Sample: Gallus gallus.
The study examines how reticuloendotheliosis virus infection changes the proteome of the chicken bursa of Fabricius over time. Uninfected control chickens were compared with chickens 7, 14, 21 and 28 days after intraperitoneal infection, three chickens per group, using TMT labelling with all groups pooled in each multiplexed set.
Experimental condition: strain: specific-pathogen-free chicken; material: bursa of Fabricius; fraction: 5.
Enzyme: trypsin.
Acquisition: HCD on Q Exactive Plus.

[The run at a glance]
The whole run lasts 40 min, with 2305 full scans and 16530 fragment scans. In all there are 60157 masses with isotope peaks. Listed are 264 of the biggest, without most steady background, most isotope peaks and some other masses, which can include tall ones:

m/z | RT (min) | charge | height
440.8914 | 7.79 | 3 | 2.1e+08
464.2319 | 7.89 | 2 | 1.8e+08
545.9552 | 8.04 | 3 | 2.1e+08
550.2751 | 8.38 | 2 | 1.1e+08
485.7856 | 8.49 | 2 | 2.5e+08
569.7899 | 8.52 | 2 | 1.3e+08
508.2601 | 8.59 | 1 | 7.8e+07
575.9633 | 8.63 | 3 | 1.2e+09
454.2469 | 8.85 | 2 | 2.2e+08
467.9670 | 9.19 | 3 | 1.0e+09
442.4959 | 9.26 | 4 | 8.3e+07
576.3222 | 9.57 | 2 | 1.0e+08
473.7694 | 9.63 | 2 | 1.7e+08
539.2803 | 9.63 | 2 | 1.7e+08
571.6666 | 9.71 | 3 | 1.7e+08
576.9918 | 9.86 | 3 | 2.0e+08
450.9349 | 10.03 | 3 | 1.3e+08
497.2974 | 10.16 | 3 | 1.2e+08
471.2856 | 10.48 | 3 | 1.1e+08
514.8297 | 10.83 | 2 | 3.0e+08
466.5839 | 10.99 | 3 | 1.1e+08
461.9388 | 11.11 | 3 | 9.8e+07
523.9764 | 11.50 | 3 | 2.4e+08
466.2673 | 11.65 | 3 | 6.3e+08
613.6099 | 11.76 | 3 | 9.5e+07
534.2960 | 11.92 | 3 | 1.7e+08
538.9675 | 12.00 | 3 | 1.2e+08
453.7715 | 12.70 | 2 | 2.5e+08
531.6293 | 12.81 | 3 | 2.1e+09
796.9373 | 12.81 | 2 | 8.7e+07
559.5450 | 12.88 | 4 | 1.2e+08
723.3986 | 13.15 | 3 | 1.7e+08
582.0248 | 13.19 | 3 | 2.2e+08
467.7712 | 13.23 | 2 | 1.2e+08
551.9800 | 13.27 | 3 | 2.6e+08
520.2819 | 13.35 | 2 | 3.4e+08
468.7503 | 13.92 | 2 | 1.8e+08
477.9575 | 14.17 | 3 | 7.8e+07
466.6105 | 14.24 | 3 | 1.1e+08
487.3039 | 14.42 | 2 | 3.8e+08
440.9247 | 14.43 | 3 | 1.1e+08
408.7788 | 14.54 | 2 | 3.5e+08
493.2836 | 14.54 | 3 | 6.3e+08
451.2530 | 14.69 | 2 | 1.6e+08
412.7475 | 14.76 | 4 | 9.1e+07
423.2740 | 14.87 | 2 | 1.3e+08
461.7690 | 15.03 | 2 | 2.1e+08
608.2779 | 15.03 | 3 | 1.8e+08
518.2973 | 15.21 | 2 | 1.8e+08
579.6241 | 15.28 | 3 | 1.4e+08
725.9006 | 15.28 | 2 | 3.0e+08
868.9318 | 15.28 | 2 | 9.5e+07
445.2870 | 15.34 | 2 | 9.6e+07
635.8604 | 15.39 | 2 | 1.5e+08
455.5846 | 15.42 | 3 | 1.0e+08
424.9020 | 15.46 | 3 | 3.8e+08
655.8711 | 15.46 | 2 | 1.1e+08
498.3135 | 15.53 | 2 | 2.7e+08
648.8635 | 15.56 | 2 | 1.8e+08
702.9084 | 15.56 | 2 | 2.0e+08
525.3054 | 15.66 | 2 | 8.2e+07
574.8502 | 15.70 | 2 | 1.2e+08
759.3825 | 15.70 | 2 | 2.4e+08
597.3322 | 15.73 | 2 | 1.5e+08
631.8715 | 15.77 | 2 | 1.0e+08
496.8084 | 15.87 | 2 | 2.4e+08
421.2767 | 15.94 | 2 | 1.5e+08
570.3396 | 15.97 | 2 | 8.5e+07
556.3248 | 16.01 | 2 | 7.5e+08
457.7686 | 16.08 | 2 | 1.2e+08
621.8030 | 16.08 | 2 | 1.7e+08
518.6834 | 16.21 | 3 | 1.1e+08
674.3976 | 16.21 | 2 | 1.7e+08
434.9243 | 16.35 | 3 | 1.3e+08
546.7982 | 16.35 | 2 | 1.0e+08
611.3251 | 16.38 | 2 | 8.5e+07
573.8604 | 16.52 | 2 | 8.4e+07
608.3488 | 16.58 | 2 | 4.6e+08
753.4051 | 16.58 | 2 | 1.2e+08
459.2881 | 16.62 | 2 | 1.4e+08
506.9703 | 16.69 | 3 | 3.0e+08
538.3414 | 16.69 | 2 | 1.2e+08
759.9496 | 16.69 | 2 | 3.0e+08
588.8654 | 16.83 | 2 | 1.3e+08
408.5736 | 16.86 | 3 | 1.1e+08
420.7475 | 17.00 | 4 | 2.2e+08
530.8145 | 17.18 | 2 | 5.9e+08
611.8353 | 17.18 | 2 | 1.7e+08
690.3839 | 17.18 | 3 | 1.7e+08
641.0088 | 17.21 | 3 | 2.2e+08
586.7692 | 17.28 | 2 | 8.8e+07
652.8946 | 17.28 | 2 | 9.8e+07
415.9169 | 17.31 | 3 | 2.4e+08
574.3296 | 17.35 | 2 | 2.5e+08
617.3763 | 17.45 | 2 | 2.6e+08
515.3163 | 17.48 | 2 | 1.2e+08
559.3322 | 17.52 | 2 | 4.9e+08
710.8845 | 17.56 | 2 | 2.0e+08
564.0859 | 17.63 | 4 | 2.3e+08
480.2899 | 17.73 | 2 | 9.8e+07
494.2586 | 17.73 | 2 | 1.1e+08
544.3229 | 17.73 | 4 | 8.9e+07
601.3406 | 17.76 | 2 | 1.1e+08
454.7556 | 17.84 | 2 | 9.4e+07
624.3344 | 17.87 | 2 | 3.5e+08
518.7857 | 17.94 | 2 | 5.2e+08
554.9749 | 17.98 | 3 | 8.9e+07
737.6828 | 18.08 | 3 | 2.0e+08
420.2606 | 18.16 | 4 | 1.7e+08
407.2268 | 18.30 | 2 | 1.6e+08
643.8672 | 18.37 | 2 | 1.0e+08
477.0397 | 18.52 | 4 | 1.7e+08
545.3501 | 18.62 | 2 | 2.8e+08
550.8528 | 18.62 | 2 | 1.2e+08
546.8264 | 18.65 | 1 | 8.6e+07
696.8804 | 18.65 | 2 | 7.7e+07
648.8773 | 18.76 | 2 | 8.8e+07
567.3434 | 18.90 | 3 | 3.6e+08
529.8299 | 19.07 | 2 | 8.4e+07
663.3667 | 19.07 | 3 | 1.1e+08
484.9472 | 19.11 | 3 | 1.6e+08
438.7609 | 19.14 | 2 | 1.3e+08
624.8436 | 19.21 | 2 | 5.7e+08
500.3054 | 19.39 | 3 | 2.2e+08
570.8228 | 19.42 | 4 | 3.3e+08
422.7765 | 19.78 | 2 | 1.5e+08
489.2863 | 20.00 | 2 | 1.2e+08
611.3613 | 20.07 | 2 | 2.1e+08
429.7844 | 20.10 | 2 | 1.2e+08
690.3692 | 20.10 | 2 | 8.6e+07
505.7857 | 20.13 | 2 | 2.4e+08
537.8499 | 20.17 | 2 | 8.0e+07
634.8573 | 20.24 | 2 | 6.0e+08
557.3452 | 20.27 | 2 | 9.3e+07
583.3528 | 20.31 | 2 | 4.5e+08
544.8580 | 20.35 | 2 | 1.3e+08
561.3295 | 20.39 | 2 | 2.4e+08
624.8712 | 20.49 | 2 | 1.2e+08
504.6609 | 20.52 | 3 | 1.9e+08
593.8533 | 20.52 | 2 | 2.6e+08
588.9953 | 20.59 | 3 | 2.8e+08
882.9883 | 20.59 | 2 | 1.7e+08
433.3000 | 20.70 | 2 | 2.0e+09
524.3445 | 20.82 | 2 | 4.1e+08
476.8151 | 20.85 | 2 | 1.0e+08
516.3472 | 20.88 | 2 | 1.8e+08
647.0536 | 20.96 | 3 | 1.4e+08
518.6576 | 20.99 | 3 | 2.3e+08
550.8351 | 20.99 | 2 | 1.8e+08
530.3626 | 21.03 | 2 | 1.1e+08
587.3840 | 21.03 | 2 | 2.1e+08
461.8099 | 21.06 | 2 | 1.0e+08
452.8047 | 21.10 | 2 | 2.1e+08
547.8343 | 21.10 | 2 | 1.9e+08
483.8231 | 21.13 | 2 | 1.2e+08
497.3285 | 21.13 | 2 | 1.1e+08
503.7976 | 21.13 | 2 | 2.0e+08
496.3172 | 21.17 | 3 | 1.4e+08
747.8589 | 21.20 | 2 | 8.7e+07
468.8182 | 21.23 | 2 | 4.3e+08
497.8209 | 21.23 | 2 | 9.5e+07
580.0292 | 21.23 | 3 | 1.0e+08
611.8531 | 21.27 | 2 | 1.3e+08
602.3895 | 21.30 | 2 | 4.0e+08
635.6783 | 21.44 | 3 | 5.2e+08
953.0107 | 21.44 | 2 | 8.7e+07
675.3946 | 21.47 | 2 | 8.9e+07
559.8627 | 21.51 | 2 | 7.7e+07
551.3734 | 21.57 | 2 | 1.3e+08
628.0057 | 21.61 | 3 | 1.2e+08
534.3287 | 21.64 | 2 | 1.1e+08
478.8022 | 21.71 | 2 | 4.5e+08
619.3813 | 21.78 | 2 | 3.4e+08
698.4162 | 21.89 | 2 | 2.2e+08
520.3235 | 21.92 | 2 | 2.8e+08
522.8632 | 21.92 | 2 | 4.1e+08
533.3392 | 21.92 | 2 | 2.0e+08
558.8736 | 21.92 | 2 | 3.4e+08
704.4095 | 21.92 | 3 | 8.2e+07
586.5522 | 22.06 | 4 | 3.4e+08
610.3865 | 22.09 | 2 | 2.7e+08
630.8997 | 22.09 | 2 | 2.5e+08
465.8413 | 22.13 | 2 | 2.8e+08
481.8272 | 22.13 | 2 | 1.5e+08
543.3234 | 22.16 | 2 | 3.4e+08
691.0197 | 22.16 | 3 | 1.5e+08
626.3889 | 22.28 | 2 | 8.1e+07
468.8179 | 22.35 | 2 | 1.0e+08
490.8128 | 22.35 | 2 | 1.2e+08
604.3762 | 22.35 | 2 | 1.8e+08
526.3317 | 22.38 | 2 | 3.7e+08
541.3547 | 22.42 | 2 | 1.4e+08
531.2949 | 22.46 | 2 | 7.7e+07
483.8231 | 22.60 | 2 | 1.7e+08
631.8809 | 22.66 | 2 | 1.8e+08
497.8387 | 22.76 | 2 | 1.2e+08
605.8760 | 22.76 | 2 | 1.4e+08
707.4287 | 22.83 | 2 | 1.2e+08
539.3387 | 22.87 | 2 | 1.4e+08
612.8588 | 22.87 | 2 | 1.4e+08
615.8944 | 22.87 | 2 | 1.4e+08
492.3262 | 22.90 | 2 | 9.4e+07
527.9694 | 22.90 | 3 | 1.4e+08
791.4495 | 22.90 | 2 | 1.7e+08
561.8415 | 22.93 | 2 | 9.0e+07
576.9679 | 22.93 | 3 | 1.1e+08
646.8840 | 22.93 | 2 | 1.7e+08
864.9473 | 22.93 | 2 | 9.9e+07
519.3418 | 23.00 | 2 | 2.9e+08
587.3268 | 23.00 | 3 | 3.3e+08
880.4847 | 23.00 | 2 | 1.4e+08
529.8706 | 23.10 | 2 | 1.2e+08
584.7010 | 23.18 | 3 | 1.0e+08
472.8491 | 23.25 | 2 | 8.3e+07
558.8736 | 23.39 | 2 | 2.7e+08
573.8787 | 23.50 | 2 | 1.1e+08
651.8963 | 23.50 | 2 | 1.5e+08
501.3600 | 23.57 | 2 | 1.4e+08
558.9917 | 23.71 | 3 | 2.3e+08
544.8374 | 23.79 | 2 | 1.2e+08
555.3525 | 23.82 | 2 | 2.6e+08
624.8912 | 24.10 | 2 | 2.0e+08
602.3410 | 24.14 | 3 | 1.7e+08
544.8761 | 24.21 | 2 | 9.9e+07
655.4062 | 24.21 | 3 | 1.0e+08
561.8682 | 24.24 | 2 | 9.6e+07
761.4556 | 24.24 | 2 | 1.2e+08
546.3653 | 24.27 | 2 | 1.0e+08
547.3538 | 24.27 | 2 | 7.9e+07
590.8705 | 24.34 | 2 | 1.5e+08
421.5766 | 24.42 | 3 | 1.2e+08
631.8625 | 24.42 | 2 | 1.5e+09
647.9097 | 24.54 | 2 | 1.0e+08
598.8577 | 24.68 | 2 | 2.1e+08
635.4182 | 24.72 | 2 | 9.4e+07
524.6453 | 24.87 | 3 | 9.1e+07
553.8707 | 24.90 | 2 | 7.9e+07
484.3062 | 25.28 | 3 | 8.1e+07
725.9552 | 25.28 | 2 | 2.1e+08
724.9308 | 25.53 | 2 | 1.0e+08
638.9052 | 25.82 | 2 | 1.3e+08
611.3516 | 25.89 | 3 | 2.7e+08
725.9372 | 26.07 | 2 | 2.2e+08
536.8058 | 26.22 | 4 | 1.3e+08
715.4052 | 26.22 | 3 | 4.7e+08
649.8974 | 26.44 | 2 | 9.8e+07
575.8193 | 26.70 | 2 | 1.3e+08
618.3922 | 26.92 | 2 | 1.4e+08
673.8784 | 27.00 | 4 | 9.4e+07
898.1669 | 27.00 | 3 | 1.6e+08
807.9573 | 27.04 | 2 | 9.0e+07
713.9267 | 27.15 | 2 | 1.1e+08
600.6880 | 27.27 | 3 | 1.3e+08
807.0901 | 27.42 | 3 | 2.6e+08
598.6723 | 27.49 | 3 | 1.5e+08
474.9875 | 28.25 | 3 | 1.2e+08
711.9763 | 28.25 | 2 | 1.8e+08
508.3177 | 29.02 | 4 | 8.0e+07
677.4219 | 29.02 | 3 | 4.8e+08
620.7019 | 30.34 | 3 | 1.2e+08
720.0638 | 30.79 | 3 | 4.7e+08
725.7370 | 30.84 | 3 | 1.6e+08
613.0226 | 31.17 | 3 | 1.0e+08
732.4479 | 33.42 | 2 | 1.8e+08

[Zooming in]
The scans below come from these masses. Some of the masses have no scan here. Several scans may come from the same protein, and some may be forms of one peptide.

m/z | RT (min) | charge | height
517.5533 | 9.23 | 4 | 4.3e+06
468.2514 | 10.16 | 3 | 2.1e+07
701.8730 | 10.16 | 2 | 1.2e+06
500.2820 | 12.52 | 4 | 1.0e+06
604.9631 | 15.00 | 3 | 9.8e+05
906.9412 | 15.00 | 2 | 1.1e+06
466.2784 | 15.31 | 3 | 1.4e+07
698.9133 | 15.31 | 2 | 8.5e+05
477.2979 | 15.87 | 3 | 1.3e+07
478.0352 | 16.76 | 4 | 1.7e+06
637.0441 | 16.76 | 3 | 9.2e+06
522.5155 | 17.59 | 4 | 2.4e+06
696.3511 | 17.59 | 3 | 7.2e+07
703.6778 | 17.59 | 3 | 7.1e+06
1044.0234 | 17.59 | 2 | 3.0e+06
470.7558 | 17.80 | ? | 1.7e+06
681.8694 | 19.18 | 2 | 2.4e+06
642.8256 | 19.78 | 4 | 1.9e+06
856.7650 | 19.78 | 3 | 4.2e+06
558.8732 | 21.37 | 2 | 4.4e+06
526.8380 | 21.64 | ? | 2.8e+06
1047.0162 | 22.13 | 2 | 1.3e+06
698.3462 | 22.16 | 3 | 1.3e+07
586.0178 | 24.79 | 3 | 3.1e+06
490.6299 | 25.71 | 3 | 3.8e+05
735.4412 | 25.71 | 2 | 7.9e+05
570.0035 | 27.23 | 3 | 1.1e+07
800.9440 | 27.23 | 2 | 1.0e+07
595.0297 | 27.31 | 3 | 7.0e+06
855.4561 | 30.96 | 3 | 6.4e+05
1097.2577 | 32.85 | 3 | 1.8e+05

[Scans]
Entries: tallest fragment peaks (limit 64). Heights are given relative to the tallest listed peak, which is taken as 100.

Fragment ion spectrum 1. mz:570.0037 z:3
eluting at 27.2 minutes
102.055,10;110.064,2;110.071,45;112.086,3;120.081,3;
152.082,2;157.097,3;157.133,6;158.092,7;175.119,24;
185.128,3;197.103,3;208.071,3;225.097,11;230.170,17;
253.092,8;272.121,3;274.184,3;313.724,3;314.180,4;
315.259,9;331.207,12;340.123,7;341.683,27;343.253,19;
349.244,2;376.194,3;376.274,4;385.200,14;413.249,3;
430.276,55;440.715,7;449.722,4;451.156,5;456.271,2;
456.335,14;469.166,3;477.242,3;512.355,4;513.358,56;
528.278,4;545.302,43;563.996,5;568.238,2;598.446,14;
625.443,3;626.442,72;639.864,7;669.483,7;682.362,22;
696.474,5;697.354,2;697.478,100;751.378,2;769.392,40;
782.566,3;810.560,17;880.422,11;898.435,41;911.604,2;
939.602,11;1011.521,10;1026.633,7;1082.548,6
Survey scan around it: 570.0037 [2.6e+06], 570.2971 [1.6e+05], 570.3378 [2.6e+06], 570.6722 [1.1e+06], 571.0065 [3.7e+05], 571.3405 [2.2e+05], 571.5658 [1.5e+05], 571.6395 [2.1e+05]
Fragment annotation:
175.119  y1 +R
274.184  y2 +V
331.207  y3 +G
430.276  y4 +V
545.302  y5 +D
682.362  y6 +H
341.683  y6^2
769.392  y7 +S
385.200  y7^2
898.435  y8 +E
449.722  y8^2
1011.521  y9 +I
1082.548  y10 +A
343.253  b1 +[TMT6plex]-I
456.335  b2 +L
513.358  b3 +G
626.442  b4 +L
697.478  b5 +A
810.560  b6 +I
939.602  b7 +E
1026.633  b8 +S
639.864  b10^2 +HD
158.092  y1-17
314.180  y3-17
413.249  y4-17
528.278  y5-17
751.378  y7-18
376.194  y7-18^2
880.422  y8-18
440.715  y8-18^2
315.259  a1
598.446  a4
669.483  a5
782.566  a6
911.604  a7
563.996  precursor-18^3
157.097  internal VG
157.133  internal LA-28
185.128  internal LA
197.103  internal SH-28
225.097  internal SH
253.092  internal HD
272.121  internal DVG
340.123  internal SHD
469.166  internal ESHD
102.055  immonium E
110.071  immonium H
112.086  immonium R-17
230.170  whole tag
Call: [TMT6plex]-ILGLAIESHDVGVR
How sure: 0.99
Close rivals: n/a

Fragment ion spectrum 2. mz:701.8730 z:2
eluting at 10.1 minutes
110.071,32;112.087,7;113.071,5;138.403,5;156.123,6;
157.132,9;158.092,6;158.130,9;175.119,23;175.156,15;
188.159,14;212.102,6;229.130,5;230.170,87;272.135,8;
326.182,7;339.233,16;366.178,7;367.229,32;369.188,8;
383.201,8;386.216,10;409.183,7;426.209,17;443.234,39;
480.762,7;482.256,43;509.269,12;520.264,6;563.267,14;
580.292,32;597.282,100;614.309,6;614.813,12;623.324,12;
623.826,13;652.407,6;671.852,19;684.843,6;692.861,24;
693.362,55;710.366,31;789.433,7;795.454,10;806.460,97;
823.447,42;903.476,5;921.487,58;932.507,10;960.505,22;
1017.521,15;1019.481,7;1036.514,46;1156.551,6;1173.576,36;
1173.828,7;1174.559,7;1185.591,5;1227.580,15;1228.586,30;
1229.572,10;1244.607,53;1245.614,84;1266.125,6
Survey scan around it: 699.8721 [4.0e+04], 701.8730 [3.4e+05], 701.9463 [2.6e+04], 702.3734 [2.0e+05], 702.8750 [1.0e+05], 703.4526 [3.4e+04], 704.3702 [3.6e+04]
Fragment annotation:
175.119  y1 +R
386.216  y3 +PN
443.234  y4 +G
580.292  y5 +H
806.460  y7 +LL
921.487  y8 +D
1036.514  y9 +D
367.229  b1 +[TMT6plex]-H
482.256  b2 +D
597.282  b3 +D
710.366  b4 +L
823.447  b5 +L
960.505  b6 +H
480.762  b6^2
1017.521  b7 +G
509.269  b7^2
614.813  b9^2 +PN
158.092  y1-17
272.135  y2-17
369.188  y3-17
426.209  y4-17
563.267  y5-17
789.433  y7-17
903.476  y8-18
1019.481  y9-17
339.233  a1
795.454  a5
932.507  a6
692.861  precursor-18^2
693.362  precursor-17^2
212.102  internal PN
110.071  immonium H
112.087  immonium R-17
230.170  whole tag
Call: [TMT6plex]-HDDLLHGPNR
How sure: 0.99
Close rivals: n/a

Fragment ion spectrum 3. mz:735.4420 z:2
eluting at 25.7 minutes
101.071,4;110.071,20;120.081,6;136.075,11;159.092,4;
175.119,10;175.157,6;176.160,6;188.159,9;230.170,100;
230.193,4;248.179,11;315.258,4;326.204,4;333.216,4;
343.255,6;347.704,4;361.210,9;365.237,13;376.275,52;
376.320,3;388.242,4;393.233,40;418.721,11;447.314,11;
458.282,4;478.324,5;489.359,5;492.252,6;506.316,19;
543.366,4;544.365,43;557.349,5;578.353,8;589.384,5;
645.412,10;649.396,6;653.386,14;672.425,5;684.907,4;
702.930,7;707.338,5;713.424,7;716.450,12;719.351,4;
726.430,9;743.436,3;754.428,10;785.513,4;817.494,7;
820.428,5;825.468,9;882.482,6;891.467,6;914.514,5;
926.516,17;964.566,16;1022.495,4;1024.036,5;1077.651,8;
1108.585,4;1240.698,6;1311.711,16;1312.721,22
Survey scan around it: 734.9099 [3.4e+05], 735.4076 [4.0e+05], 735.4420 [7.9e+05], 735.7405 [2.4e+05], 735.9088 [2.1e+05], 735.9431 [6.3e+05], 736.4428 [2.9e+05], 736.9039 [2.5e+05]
Fragment annotation:
376.275  y1 +K[TMT6plex]
447.314  y2 +A
544.365  y3 +P
645.412  y4 +T
716.450  y5 +A
817.494  y6 +T
964.566  y7 +F
1077.651  y8 +I
393.233  b1 +[TMT6plex]-Y
506.316  b2 +I
653.386  b3 +F
754.428  b4 +T
825.468  b5 +A
926.516  b6 +T
365.237  a1
478.324  a2
726.430  precursor-18^2
120.081  immonium F
136.075  immonium Y
230.170  whole tag
Call: [TMT6plex]-YIFTATPAK[TMT6plex]
How sure: 0.99
Close rivals: n/a

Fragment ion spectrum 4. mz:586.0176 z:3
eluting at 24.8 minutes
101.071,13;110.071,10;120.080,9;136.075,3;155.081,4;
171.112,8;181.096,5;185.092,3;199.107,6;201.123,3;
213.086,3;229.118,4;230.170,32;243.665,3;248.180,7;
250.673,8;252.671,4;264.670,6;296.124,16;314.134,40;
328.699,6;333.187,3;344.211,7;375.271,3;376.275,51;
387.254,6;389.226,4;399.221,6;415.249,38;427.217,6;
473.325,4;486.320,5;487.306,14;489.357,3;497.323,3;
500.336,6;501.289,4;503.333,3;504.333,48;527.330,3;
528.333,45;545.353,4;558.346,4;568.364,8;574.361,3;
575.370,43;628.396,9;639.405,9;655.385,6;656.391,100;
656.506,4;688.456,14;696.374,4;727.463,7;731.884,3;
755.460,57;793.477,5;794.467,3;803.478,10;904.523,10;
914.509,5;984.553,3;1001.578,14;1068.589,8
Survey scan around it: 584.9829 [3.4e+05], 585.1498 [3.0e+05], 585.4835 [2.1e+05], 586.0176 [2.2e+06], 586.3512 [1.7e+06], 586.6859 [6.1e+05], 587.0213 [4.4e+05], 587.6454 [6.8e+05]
Fragment annotation:
376.275  y1 +K[TMT6plex]
504.333  y2 +Q
252.671  y2^2
575.370  y3 +A
688.456  y4 +L
803.478  y5 +D
904.523  y6 +T
1001.578  y7 +P
501.289  y7^2
344.211  b1 +[TMT6plex]-N
415.249  b2 +A
528.333  b3 +I
656.391  b4 +Q
755.460  b5 +V
1068.589  b8 +PTD
486.320  y2-18
487.306  y2-17
558.346  y3-17
984.553  y7-17
387.254  a2
500.336  a3
628.396  a4
727.463  a5
171.112  internal PT-28
181.096  internal PT-18
199.107  internal PT
201.123  internal DL-28
229.118  internal DL
296.124  internal PTD-18
314.134  internal PTD
427.217  internal PTDL
101.071  immonium Q
230.170  whole tag
Call: [TMT6plex]-NAIQVPTDLAQK[TMT6plex]
How sure: 0.99
Close rivals: n/a

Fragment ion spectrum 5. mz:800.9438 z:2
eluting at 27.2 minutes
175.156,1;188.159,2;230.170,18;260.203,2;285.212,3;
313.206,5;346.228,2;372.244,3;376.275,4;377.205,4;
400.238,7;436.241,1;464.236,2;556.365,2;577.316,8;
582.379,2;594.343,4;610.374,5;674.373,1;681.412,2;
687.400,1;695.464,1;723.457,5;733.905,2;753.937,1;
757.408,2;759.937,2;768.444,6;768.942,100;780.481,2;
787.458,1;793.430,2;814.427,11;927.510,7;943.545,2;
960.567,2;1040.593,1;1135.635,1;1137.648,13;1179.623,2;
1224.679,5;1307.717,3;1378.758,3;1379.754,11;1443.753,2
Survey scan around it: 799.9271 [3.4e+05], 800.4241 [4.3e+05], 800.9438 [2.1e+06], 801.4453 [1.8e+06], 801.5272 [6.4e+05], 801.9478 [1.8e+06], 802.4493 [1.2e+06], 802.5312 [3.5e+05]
Fragment annotation:
577.316  y5
674.373  y6 +P
787.458  y7 +I
Call: [TMT6plex]-GYGAVHIPFTPGR
How sure: 0.65
Close rivals: n/a

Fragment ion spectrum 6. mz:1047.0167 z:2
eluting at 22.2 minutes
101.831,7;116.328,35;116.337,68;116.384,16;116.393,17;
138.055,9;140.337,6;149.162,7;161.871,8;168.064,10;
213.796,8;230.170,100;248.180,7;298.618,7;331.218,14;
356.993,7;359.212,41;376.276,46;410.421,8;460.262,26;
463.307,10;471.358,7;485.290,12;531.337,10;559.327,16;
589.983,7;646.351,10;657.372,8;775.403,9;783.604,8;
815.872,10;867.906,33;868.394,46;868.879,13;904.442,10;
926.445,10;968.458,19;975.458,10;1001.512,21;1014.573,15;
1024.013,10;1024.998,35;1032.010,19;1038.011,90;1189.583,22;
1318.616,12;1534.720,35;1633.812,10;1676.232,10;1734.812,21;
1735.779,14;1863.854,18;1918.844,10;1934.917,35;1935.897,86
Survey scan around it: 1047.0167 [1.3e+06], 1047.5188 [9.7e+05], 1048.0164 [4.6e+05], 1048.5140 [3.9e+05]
Fragment annotation:
376.276  y1 +K[TMT6plex]
463.307  y2 +S
1318.616  y9
1534.720  y11 +SE
1734.812  y13 +TV
867.906  y13^2
359.212  b1 +[TMT6plex]-E
460.262  b2 +T
559.327  b3 +V
646.351  b4 +S
775.403  b5 +E
926.445  b6 +E[Cation:Na]
331.218  a1
531.337  a3
1038.011  precursor-18^2
230.170  whole tag
Call: [TMT6plex]-ETVSEESNVMC[Carbamidomethyl]LSK[TMT6plex], carrying a sodium ion in place of a proton (+21.982 Da) at an undetermined site
How sure: 0.90
Close rivals: n/a

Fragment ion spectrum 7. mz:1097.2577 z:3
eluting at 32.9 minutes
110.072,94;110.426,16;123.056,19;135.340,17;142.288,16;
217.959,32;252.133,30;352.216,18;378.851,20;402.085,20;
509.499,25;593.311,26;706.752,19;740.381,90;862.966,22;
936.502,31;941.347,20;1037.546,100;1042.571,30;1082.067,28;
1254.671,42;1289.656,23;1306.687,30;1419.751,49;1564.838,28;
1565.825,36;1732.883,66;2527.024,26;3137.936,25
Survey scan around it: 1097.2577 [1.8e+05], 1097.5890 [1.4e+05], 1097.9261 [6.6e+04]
Fragment annotation:
1042.571  y9
1254.671  y11 +PD
1564.838  y14 +PVN
593.311  b3 +[TMT6plex]-ESF
740.381  b4 +F
936.502  b6 +PV
1037.546  b7 +T
1306.687  b10 +PAT
1419.751  b11 +L
862.966  b14^2 +HPA
110.072  immonium H
Call: [TMT6plex]-ESFFPVTPATLHPAPVNPDTVTPENLLR as its M+1 isotope
How sure: 0.90
Close rivals: n/a

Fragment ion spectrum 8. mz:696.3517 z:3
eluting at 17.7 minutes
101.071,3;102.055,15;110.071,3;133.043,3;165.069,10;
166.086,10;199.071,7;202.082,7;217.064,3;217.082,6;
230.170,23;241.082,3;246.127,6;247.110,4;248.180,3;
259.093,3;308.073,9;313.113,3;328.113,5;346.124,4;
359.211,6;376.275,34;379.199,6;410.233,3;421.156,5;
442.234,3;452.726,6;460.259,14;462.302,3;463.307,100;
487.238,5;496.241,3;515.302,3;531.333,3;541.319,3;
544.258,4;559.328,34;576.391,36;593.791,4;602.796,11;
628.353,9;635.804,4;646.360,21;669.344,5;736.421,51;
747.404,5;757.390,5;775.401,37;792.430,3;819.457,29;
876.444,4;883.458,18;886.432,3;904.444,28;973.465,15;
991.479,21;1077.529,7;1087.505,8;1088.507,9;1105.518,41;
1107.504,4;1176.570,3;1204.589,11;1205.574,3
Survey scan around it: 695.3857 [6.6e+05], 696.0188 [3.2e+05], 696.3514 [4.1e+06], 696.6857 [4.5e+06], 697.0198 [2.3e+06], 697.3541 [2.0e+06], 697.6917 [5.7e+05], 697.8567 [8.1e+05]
Relative to scan 6, the neutral mass is about 5.99 Da lighter. Recurring here: scan 6's b1, b2, b3, b4, b5, y1 and y2.
Fragment annotation:
376.275  y1 +K[TMT6plex]
463.307  y2 +S
576.391  y3 +L
736.421  y4 +C[Carbamidomethyl]
883.458  y5 +M[Oxidation]
442.234  y5^2
359.211  b1 +[TMT6plex]-E
460.259  b2 +T
559.328  b3 +V
646.360  b4 +S
775.401  b5 +E
904.444  b6 +E
991.479  b7 +S
1105.518  b8 +N
1204.589  b9 +V
819.457  y5-64
410.233  y5-64^2
541.319  b3-18
628.353  b4-18
757.390  b5-18
886.432  b6-18
973.465  b7-18
1087.505  b8-18
531.333  a3
747.404  a5
876.444  a6
1077.529  a8
199.071  internal SE-18
202.082  internal SN
217.082  internal SE
241.082  internal EE-18
247.110  internal VM[Oxidation]
259.093  internal EE
308.073  internal M[Oxidation]C[Carbamidomethyl]
328.113  internal SEE-18
346.124  internal SEE
421.156  internal M[Oxidation]C[Carbamidomethyl]L
102.055  immonium E
133.043  immonium C(cam)
230.170  whole tag
1088.507  b8-18 isotope
Call: [TMT6plex]-ETVSEESNVM[Oxidation]C[Carbamidomethyl]LSK[TMT6plex]
How sure: 0.99
Close rivals: n/a

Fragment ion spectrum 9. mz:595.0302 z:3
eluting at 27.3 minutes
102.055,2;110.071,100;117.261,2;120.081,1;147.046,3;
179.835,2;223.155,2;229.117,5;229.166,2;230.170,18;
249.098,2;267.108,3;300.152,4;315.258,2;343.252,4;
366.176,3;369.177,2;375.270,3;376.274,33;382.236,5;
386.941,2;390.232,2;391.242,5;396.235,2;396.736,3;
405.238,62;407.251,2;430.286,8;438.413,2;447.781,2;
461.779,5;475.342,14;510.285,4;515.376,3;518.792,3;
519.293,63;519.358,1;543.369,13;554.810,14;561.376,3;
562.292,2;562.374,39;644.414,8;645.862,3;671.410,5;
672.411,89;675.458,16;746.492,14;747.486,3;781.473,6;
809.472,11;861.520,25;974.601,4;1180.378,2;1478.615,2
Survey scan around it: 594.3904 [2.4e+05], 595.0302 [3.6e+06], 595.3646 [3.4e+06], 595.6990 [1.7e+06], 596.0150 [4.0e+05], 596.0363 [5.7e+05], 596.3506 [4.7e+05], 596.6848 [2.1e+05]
Fragment annotation:
376.274  y1 +K[TMT6plex]
475.342  y2 +V
562.374  y3 +S
675.458  y4 +L
746.492  y5 +A
861.520  y6 +D
974.601  y7 +I
343.252  b1 +[TMT6plex]-I
430.286  b2 +S
543.369  b3 +L
672.411  b4 +E
809.472  b5 +H
405.238  b5^2
461.779  b6^2 +I
519.293  b7^2 +D
554.810  b8^2 +A
396.235  b5-18^2
510.285  b7-18^2
645.862  b10-18^2
315.258  a1
515.376  a3
644.414  a4
781.473  a5
229.117  internal ID
249.098  internal EH-18
267.108  internal EH
300.152  internal IDA
366.176  internal HID
102.055  immonium E
110.071  immonium H
230.170  whole tag
Call: [TMT6plex]-ISLEHIDALSVK[TMT6plex]
How sure: 0.99
Close rivals: n/a

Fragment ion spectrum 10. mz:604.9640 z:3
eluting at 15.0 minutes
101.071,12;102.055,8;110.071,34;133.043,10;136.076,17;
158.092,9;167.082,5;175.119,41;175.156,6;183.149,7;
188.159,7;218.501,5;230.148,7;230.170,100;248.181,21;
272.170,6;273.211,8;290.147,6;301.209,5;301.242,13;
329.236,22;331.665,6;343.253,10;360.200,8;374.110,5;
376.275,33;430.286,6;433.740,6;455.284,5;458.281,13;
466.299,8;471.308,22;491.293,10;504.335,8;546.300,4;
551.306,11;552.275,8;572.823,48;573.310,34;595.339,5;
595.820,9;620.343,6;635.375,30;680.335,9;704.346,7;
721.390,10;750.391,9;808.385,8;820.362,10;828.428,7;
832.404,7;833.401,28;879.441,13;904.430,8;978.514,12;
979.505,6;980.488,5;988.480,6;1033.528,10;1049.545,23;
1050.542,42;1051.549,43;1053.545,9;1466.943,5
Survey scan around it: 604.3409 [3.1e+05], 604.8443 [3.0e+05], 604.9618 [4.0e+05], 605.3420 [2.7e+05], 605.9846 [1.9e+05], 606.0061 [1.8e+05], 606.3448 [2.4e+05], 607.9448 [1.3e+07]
Fragment annotation:
175.119  y1 +R
290.147  y2 +D
552.275  y4 +YV
680.335  y5 +Q
808.385  y6 +Q
980.488  y8 +AT
343.253  b1 +[TMT6plex]-I
471.308  b2 +Q
833.401  b5 +C[Carbamidomethyl]SD
904.430  b6 +A
158.092  y1-17
331.665  y5-18^2
988.480  b7-17
101.071  immonium Q
133.043  immonium C(cam)
136.076  immonium Y
230.170  whole tag
Call: [TMT6plex]-IQC[Carbamidomethyl]SDATQQYVDR
How sure: 0.99
Close rivals: n/a

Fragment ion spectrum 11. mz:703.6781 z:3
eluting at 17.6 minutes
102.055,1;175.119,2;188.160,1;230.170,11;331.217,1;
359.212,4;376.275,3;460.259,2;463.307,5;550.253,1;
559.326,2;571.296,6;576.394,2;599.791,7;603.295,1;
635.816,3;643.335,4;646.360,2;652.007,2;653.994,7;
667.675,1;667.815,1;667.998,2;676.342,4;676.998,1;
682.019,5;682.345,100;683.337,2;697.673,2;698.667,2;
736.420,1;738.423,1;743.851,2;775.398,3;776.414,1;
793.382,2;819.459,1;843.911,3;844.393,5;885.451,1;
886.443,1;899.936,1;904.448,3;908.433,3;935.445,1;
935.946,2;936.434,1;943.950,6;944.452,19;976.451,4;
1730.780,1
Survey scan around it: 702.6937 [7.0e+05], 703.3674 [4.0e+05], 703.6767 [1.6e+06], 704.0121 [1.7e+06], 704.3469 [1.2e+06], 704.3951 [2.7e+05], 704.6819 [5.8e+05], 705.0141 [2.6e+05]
Fragment annotation: none
Call: unknown

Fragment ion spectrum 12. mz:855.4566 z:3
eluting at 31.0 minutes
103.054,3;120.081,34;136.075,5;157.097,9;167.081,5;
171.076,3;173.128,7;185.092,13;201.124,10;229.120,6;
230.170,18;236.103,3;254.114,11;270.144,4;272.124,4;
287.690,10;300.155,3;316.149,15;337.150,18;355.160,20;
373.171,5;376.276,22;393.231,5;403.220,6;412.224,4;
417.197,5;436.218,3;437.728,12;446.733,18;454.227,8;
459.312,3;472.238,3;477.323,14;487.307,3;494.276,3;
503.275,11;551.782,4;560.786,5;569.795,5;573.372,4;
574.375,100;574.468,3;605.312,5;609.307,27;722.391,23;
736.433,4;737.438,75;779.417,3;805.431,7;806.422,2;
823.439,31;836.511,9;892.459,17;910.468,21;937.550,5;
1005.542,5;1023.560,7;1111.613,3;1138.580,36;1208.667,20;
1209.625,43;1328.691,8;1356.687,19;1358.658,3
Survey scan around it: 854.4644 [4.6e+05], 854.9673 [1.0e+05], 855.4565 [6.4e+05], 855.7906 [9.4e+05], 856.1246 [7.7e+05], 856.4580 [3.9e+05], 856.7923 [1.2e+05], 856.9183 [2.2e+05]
Fragment annotation:
376.276  y1 +K[TMT6plex]
477.323  y2 +T
574.375  y3 +P
287.690  y3^2
737.438  y4 +Y
836.511  y5 +V
937.550  y6 +T
1111.613  y8 +SS
1208.667  y9 +P
393.231  b1 +[TMT6plex]-Y
494.276  b2 +T
609.307  b3 +D
722.391  b4 +L
823.439  b5 +T
910.468  b6 +S
1023.560  b7 +L
1138.580  b8 +D
1209.625  b9 +A
1356.687  b10 +F
459.312  y2-18
805.431  b5-18
892.459  b6-18
1005.542  b7-18
1328.691  a10
157.097  internal PS-28
167.081  internal PS-18
173.128  internal SL-28
185.092  internal PS
201.124  internal SL
229.120  internal DL
254.114  internal PSS-18
272.124  internal PSS
300.155  internal LDA
316.149  internal SLD
373.171  internal PSST
417.197  internal DLTS
472.238  internal PSSTV
120.081  immonium F
136.075  immonium Y
230.170  whole tag
Call: [TMT6plex]-YTDLTSLDAFPSSTVYPTK[TMT6plex]
How sure: 0.99
Close rivals: n/a

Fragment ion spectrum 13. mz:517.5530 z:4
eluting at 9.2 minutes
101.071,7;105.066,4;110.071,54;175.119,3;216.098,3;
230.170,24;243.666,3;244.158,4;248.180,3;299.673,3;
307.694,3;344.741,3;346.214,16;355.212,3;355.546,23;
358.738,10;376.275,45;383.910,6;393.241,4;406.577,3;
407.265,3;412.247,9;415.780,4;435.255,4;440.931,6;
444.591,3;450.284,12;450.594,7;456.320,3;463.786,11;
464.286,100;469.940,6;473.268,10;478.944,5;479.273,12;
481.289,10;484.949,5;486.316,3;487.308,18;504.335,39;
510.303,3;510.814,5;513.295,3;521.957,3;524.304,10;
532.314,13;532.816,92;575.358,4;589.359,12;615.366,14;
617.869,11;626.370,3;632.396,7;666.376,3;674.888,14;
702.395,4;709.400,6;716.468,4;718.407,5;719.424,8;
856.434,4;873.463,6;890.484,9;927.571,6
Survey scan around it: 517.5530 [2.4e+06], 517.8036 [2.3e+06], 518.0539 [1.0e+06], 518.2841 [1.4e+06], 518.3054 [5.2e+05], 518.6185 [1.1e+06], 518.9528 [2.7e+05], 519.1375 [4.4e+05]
Fragment annotation:
376.275  y1 +K[TMT6plex]
504.335  y2 +Q
632.396  y3 +Q
719.424  y4 +S
890.484  y6 +GN
716.468  b2 +[TMT6plex]-K[TMT6plex]E
358.738  b2^2
407.265  b3^2 +P
927.571  b4 +N
464.286  b4^2
532.816  b5^2 +H
355.546  b5^3
589.359  b6^2 +L
393.241  b6^3
617.869  b7^2 +G
412.247  b7^3
674.888  b8^2 +N
718.407  b9^2 +S
479.273  b9^3
521.957  b10^3 +Q
487.308  y2-17
244.158  y2-17^2
615.366  y3-17
702.395  y4-17
873.463  y6-17
524.304  b5-17^2
666.376  b8-17^2
709.400  b9-18^2
513.295  precursor-17^4
216.098  internal SQ
101.071  immonium Q
110.071  immonium H
230.170  whole tag
Call: [TMT6plex]-K[TMT6plex]EPNHLGNSQQK[TMT6plex]
How sure: 0.99
Close rivals: n/a

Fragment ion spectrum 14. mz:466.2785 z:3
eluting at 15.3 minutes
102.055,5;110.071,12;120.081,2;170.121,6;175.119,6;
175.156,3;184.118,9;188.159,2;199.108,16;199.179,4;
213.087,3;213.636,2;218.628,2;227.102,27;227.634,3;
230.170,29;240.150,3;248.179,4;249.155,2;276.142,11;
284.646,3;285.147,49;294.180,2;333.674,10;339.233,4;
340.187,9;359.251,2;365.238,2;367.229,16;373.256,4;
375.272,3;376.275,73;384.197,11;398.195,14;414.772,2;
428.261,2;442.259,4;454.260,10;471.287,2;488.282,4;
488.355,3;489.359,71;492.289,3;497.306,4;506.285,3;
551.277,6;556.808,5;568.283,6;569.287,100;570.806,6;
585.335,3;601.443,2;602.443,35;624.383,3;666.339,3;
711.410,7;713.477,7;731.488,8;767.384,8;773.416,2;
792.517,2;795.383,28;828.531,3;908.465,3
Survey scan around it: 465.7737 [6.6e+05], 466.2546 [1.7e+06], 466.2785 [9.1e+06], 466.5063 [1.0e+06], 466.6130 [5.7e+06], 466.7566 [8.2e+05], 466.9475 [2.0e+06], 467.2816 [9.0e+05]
Fragment annotation:
376.275  y1 +K[TMT6plex]
489.359  y2 +L
602.443  y3 +L
731.488  y4 +E
828.531  y5 +P
414.772  y5^2
367.229  b1 +[TMT6plex]-H
184.118  b1^2
454.260  b2 +S
227.634  b2^2
569.287  b3 +D
285.147  b3^2
666.339  b4 +P
333.674  b4^2
795.383  b5 +E
398.195  b5^2
908.465  b6 +L
359.251  y1-17
713.477  y4-18
218.628  b2-18^2
551.277  b3-18
276.142  b3-18^2
339.233  a1
767.384  a5
199.108  internal PE-28
213.087  internal DP
227.102  internal PE
340.187  internal PEL
102.055  immonium E
110.071  immonium H
230.170  whole tag
Call: [TMT6plex]-HSDPELLK[TMT6plex]
How sure: 0.99
Close rivals: n/a

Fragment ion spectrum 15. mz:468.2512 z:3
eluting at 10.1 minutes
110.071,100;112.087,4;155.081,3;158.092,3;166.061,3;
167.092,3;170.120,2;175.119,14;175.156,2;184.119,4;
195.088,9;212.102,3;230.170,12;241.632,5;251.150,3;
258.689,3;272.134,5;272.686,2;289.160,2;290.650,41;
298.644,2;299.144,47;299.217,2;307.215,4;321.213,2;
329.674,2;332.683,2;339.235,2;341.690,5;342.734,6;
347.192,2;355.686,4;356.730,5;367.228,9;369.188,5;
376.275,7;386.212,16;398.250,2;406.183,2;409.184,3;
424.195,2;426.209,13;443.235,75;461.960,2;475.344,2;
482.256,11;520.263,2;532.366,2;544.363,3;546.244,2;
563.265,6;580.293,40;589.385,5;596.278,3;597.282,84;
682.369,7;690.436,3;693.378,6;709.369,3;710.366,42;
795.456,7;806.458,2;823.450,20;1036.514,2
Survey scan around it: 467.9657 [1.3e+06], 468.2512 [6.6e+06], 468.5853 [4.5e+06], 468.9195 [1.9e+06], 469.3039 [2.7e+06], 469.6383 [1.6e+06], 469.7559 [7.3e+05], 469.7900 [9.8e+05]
The same neutral mass as scan 2, in a different charge state and at about the same time. Recurring here: that scan's b4, b5, y1, y3, y4, y5, y7 and y9.
Fragment annotation:
175.119  y1 +R
289.160  y2 +N
386.212  y3 +P
443.235  y4 +G
580.293  y5 +H
290.650  y5^2
693.378  y6 +L
347.192  y6^2
806.458  y7 +L
1036.514  y9 +DD
367.228  b1 +[TMT6plex]-H
184.119  b1^2
482.256  b2 +D
241.632  b2^2
597.282  b3 +D
299.144  b3^2
710.366  b4 +L
355.686  b4^2
823.450  b5 +L
158.092  y1-17
272.134  y2-17
369.188  y3-17
426.209  y4-17
563.265  y5-17
339.235  a1
682.369  a4
795.456  a5
155.081  internal GP
167.092  internal HG-28
195.088  internal HG
212.102  internal PN
251.150  internal LH
406.183  internal HGPN
110.071  immonium H
112.087  immonium R-17
230.170  whole tag
Call: [TMT6plex]-HDDLLHGPNR
How sure: 0.99
Close rivals: n/a

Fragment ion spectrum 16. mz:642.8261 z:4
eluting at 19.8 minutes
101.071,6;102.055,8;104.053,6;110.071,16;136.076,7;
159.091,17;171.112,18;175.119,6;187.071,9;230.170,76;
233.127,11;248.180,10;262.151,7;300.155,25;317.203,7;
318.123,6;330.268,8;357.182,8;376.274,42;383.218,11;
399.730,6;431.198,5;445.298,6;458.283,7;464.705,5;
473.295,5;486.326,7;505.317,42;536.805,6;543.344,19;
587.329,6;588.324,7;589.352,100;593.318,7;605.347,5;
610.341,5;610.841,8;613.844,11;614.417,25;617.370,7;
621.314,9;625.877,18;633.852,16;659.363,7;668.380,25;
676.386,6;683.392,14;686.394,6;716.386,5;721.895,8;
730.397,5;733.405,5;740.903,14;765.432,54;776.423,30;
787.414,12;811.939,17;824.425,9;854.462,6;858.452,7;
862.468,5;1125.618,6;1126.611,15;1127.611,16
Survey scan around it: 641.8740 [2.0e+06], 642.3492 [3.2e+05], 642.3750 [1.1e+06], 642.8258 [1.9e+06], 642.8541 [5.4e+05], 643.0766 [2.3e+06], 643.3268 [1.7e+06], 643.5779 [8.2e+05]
Fragment annotation:
376.274  y1 +K[TMT6plex]
505.317  y2 +E
668.380  y3 +Y
765.432  y4 +P
383.218  y4^2
625.877  y6^2 +K[TMT6plex]Q
683.392  y7^2 +D
740.903  y8^2 +D
776.423  y9^2 +A
811.939  y10^2 +A
862.468  y11^2 +T
171.112  b2 +LG
300.155  b3 +E
431.198  b4 +M
617.370  y6-17^2
101.071  immonium Q
102.055  immonium E
104.053  immonium M
136.076  immonium Y
159.091  immonium W
230.170  whole tag
Call: LGEMWNNTAADDK[TMT6plex]QPYEK[TMT6plex]
How sure: 0.99
Close rivals: n/a

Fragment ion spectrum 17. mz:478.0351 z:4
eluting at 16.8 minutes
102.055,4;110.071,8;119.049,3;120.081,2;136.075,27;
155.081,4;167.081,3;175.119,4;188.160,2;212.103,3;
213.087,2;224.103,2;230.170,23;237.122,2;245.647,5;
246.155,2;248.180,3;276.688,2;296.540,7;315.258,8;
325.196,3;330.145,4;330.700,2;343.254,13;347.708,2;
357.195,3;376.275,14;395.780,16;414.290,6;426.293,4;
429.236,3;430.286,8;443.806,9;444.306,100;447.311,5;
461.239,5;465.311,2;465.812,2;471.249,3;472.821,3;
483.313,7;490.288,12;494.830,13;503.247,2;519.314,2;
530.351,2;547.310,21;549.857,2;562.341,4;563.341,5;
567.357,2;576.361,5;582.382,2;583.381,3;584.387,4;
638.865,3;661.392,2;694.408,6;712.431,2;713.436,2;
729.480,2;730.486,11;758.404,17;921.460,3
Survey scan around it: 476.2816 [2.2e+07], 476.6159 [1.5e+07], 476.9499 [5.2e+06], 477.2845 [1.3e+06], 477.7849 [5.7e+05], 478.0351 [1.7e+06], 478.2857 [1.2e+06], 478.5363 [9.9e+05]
Fragment annotation:
376.275  y1 +K[TMT6plex]
395.780  y3^2 +GK[TMT6plex]
444.306  y4^2 +P
296.540  y4^3
494.830  y5^2 +T
576.361  y6^2 +Y
343.254  b1 +[TMT6plex]-I
490.288  b2 +M[Oxidation]
547.310  b3 +G
758.404  b5 +PN
921.460  b6 +Y
567.357  y6-18^2
426.293  b2-64
483.313  b3-64
694.408  b5-64
315.258  a1
519.314  a3
155.081  internal GP
212.103  internal PN
136.075  immonium Y
230.170  whole tag
Call: [TMT6plex]-IM[Oxidation]GPNYTPGK[TMT6plex]K[TMT6plex]
How sure: 0.99
Close rivals: n/a

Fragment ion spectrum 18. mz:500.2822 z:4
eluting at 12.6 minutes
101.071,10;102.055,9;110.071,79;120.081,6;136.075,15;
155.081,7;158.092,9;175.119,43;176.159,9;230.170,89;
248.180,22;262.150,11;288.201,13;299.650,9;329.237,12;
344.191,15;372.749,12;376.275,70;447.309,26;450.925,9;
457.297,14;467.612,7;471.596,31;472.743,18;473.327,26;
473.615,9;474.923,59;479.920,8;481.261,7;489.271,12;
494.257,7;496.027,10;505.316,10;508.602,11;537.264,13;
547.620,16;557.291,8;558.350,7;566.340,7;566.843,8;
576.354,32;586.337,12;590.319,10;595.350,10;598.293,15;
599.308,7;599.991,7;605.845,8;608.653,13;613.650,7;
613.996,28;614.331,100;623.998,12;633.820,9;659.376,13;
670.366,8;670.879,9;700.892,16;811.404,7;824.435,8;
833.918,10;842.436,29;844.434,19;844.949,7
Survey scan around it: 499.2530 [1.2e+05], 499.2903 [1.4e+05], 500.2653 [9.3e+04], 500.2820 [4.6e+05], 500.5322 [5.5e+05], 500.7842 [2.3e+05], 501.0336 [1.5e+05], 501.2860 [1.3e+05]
Fragment annotation: none
Call: no confident match

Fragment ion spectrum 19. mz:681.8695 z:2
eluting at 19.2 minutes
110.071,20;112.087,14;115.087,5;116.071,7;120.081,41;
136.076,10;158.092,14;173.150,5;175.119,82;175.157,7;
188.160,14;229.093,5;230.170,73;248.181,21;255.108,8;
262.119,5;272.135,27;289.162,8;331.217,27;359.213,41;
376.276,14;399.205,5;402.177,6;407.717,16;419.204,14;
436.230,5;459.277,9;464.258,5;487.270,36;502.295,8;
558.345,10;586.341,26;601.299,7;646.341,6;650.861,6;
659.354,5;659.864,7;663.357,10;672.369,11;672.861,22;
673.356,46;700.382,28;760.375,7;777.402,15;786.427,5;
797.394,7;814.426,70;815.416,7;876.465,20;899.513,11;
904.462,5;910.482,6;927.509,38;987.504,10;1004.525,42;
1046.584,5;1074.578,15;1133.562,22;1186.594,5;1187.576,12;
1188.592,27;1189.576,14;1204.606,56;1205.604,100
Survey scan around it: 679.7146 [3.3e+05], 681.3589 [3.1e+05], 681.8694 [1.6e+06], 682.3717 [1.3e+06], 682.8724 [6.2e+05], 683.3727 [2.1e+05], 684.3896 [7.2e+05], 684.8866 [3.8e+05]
Fragment annotation:
175.119  y1 +R
289.162  y2 +N
436.230  y3 +F
663.357  y5 +NL
777.402  y6 +N
876.465  y7 +V
1004.525  y8 +Q
359.213  b1 +[TMT6plex]-E
487.270  b2 +Q
586.341  b3 +V
700.382  b4 +N
814.426  b5 +N
927.509  b6 +L
1074.578  b7 +F
158.092  y1-17
272.135  y2-17
419.204  y3-17
760.375  y6-17
987.504  y8-17
797.394  b5-17
910.482  b6-17
331.217  a1
459.277  a2
558.345  a3
786.427  a5
899.513  a6
1046.584  a7
672.861  precursor-18^2
673.356  precursor-17^2
229.093  internal NN
262.119  internal FN
112.087  immonium R-17
120.081  immonium F
230.170  whole tag
Call: [TMT6plex]-EQVNNLFNR
How sure: 0.99
Close rivals: n/a

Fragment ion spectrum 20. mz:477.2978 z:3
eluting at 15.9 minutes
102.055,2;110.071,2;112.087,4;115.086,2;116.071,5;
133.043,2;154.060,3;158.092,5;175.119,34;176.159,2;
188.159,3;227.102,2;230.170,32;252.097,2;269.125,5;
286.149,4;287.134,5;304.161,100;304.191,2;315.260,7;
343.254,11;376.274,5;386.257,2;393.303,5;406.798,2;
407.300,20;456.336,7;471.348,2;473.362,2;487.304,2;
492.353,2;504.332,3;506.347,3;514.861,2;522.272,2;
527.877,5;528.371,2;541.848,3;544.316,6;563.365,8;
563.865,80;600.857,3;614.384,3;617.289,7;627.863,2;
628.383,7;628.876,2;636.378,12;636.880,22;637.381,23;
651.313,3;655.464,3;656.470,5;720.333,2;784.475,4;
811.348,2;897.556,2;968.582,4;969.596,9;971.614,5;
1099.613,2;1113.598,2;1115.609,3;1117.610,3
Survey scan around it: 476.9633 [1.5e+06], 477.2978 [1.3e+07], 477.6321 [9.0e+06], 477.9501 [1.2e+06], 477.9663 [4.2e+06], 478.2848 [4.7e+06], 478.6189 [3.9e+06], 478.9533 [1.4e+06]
Fragment annotation:
175.119  y1 +R
304.161  y2 +E
617.289  y5 +PTD
544.316  y7^2 +LK[TMT6plex]
343.254  b1 +[TMT6plex]-I
456.336  b2 +L
407.300  b3^2 +K[TMT6plex]
506.347  b5^2 +PT
563.865  b6^2 +D
628.383  b7^2 +E
158.092  y1-17
286.149  y2-18
287.134  y2-17
315.260  a1
471.348  internal LK[TMT6plex]
102.055  immonium E
112.087  immonium R-17
230.170  whole tag
Call: [TMT6plex]-ILK[TMT6plex]PTDER
How sure: 0.99
Close rivals: n/a

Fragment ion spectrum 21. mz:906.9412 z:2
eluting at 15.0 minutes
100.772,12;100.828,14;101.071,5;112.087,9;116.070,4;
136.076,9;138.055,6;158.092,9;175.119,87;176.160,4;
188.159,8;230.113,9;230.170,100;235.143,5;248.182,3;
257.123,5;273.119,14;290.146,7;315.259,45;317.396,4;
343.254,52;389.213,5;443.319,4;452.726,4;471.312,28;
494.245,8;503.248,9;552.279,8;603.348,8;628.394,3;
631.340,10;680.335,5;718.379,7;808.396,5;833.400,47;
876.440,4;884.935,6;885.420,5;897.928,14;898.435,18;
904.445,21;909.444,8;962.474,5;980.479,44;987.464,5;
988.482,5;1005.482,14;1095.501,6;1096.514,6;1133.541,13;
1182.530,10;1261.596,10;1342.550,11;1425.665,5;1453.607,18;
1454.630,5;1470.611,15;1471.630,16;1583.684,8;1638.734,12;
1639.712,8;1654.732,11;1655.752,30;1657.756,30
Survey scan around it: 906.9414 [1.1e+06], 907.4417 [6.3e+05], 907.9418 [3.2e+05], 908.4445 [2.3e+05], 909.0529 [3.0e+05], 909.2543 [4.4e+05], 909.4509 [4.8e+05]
The same neutral mass as scan 10, at another charge and at about the same time. Shared peaks include that scan's b5, b6, y1, y2, y4, y5, y6 and y8.
Fragment annotation:
175.119  y1 +R
290.146  y2 +D
389.213  y3 +V
552.279  y4 +Y
680.335  y5 +Q
808.396  y6 +Q
909.444  y7 +T
980.479  y8 +A
1095.501  y9 +D
1182.530  y10 +S
1342.550  y11 +C[Carbamidomethyl]
1470.611  y12 +Q
343.254  b1 +[TMT6plex]-I
471.312  b2 +Q
631.340  b3 +C[Carbamidomethyl]
718.379  b4 +S
833.400  b5 +D
904.445  b6 +A
1005.482  b7 +T
1133.541  b8 +Q
1261.596  b9 +Q
1638.734  b12 +YVD
158.092  y1-17
273.119  y2-17
962.474  y8-18
1453.607  y12-17
987.464  b7-18
315.259  a1
443.319  a2
603.348  a3
876.440  a6
897.928  precursor-18^2
898.435  precursor-17^2
230.113  internal TQ
257.123  internal QQ
101.071  immonium Q
112.087  immonium R-17
136.076  immonium Y
230.170  whole tag
Call: [TMT6plex]-IQC[Carbamidomethyl]SDATQQYVDR
How sure: 0.99
Close rivals: n/a

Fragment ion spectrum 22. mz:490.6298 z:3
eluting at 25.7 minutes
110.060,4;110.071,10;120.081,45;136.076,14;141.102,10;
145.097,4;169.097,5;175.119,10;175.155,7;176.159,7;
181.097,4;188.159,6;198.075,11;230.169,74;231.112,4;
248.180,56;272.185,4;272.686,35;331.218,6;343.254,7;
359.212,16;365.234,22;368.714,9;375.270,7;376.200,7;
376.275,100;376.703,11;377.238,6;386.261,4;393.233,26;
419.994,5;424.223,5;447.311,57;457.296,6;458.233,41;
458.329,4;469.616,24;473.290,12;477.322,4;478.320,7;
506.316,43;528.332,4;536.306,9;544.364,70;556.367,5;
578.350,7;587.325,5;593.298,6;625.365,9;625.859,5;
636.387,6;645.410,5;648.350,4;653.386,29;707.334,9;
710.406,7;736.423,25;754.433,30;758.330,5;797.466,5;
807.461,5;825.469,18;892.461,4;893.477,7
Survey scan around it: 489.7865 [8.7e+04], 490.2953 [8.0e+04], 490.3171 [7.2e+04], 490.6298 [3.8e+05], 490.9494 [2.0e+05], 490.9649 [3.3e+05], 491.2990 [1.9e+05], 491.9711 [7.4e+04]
Same neutral mass as scan 3, in a different charge state and at about the same time. Recurring here: that scan's b2, b3, b4, b5, y1, y2, y3 and y4.
Fragment annotation:
376.275  y1 +K[TMT6plex]
447.311  y2 +A
544.364  y3 +P
272.686  y3^2
645.410  y4 +T
393.233  b1 +[TMT6plex]-Y
506.316  b2 +I
653.386  b3 +F
754.433  b4 +T
825.469  b5 +A
736.423  b4-18
807.461  b5-18
365.234  a1
478.320  a2
141.102  internal PA-28
169.097  internal PA
120.081  immonium F
136.076  immonium Y
230.169  whole tag
Call: [TMT6plex]-YIFTATPAK[TMT6plex]
How sure: 0.99
Close rivals: n/a

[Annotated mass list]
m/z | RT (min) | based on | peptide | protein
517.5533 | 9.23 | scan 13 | [TMT6plex]-K[TMT6plex]EPNHLGNSQQK[TMT6plex] | PRIM2
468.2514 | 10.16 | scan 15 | [TMT6plex]-HDDLLHGPNR | MCM3
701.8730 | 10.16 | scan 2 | [TMT6plex]-HDDLLHGPNR | MCM3
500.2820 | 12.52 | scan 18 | not assigned | -
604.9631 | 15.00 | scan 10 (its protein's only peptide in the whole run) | [TMT6plex]-IQC[Carbamidomethyl]SDATQQYVDR | HMOX2 (rests on one peptide)
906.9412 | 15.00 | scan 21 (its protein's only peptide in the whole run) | [TMT6plex]-IQC[Carbamidomethyl]SDATQQYVDR | HMOX2 (rests on one peptide)
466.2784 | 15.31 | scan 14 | [TMT6plex]-HSDPELLK[TMT6plex] | PRIM2
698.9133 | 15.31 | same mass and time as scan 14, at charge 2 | [TMT6plex]-HSDPELLK[TMT6plex] | PRIM2
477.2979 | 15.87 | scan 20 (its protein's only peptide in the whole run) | [TMT6plex]-ILK[TMT6plex]PTDER | MRPL15 (rests on one peptide)
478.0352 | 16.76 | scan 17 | [TMT6plex]-IM[Oxidation]GPNYTPGK[TMT6plex]K[TMT6plex] | EEF2
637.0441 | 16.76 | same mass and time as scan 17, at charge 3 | [TMT6plex]-IM[Oxidation]GPNYTPGK[TMT6plex]K[TMT6plex] | EEF2
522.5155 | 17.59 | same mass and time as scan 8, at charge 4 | [TMT6plex]-ETVSEESNVM[Oxidation]C[Carbamidomethyl]LSK[TMT6plex] | EEF2
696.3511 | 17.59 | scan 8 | [TMT6plex]-ETVSEESNVM[Oxidation]C[Carbamidomethyl]LSK[TMT6plex] | EEF2
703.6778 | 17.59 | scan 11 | not assigned | -
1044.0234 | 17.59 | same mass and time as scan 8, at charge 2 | [TMT6plex]-ETVSEESNVM[Oxidation]C[Carbamidomethyl]LSK[TMT6plex] | EEF2
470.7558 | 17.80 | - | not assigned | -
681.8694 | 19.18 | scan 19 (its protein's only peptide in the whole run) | [TMT6plex]-EQVNNLFNR | GTF2I (rests on one peptide)
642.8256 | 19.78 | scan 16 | LGEMWNNTAADDK[TMT6plex]QPYEK[TMT6plex] | HMGB1
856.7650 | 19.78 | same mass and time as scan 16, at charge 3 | LGEMWNNTAADDK[TMT6plex]QPYEK[TMT6plex] | HMGB1
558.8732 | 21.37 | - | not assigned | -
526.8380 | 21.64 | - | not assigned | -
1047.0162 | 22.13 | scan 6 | [TMT6plex]-ETVSEESNVMC[Carbamidomethyl]LSK[TMT6plex] with a sodium ion in place of a proton (+21.982 Da) (unlocalised) | EEF2
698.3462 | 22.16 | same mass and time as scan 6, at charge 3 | [TMT6plex]-ETVSEESNVMC[Carbamidomethyl]LSK[TMT6plex] + a sodium ion in place of a proton (+21.982 Da) (site open) | EEF2
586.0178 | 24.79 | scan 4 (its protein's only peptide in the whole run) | [TMT6plex]-NAIQVPTDLAQK[TMT6plex] | RAB33B (rests on one peptide)
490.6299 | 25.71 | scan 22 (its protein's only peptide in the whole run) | [TMT6plex]-YIFTATPAK[TMT6plex] | PRADC1 (rests on one peptide)
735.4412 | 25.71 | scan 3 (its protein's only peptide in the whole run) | [TMT6plex]-YIFTATPAK[TMT6plex] | PRADC1 (rests on one peptide)
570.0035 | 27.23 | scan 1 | [TMT6plex]-ILGLAIESHDVGVR | SNAP23
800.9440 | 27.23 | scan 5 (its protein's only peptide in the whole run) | [TMT6plex]-GYGAVHIPFTPGR (uncertain) | B9D1, if the peptide is right (rests on one peptide)
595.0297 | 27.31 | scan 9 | [TMT6plex]-ISLEHIDALSVK[TMT6plex] | PRIM2
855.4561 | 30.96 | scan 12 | [TMT6plex]-YTDLTSLDAFPSSTVYPTK[TMT6plex] | MCM3
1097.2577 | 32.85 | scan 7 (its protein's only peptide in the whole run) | [TMT6plex]-ESFFPVTPATLHPAPVNPDTVTPENLLR as its M+1 isotope | CABIN1 (rests on one peptide)

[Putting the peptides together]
- Scans 2, 12 and 15: 2 peptides of DNA replication licensing factor MCM3 (MCM3, Q5ZMN2). These scans cover residues 160-178 and 549-558 of its 812 residues.
- Scans 6, 8 and 17: 2 peptides of Elongation factor 2 (EEF2, Q90705). These scans cover residues 429-439 and 581-594 of its 858 residues.
- Scans 9, 13 and 14: 3 peptides of DNA primase large subunit (PRIM2, A0A8V0X537). These scans cover residues 289-300, 406-413 and 481-492 of its 526 residues.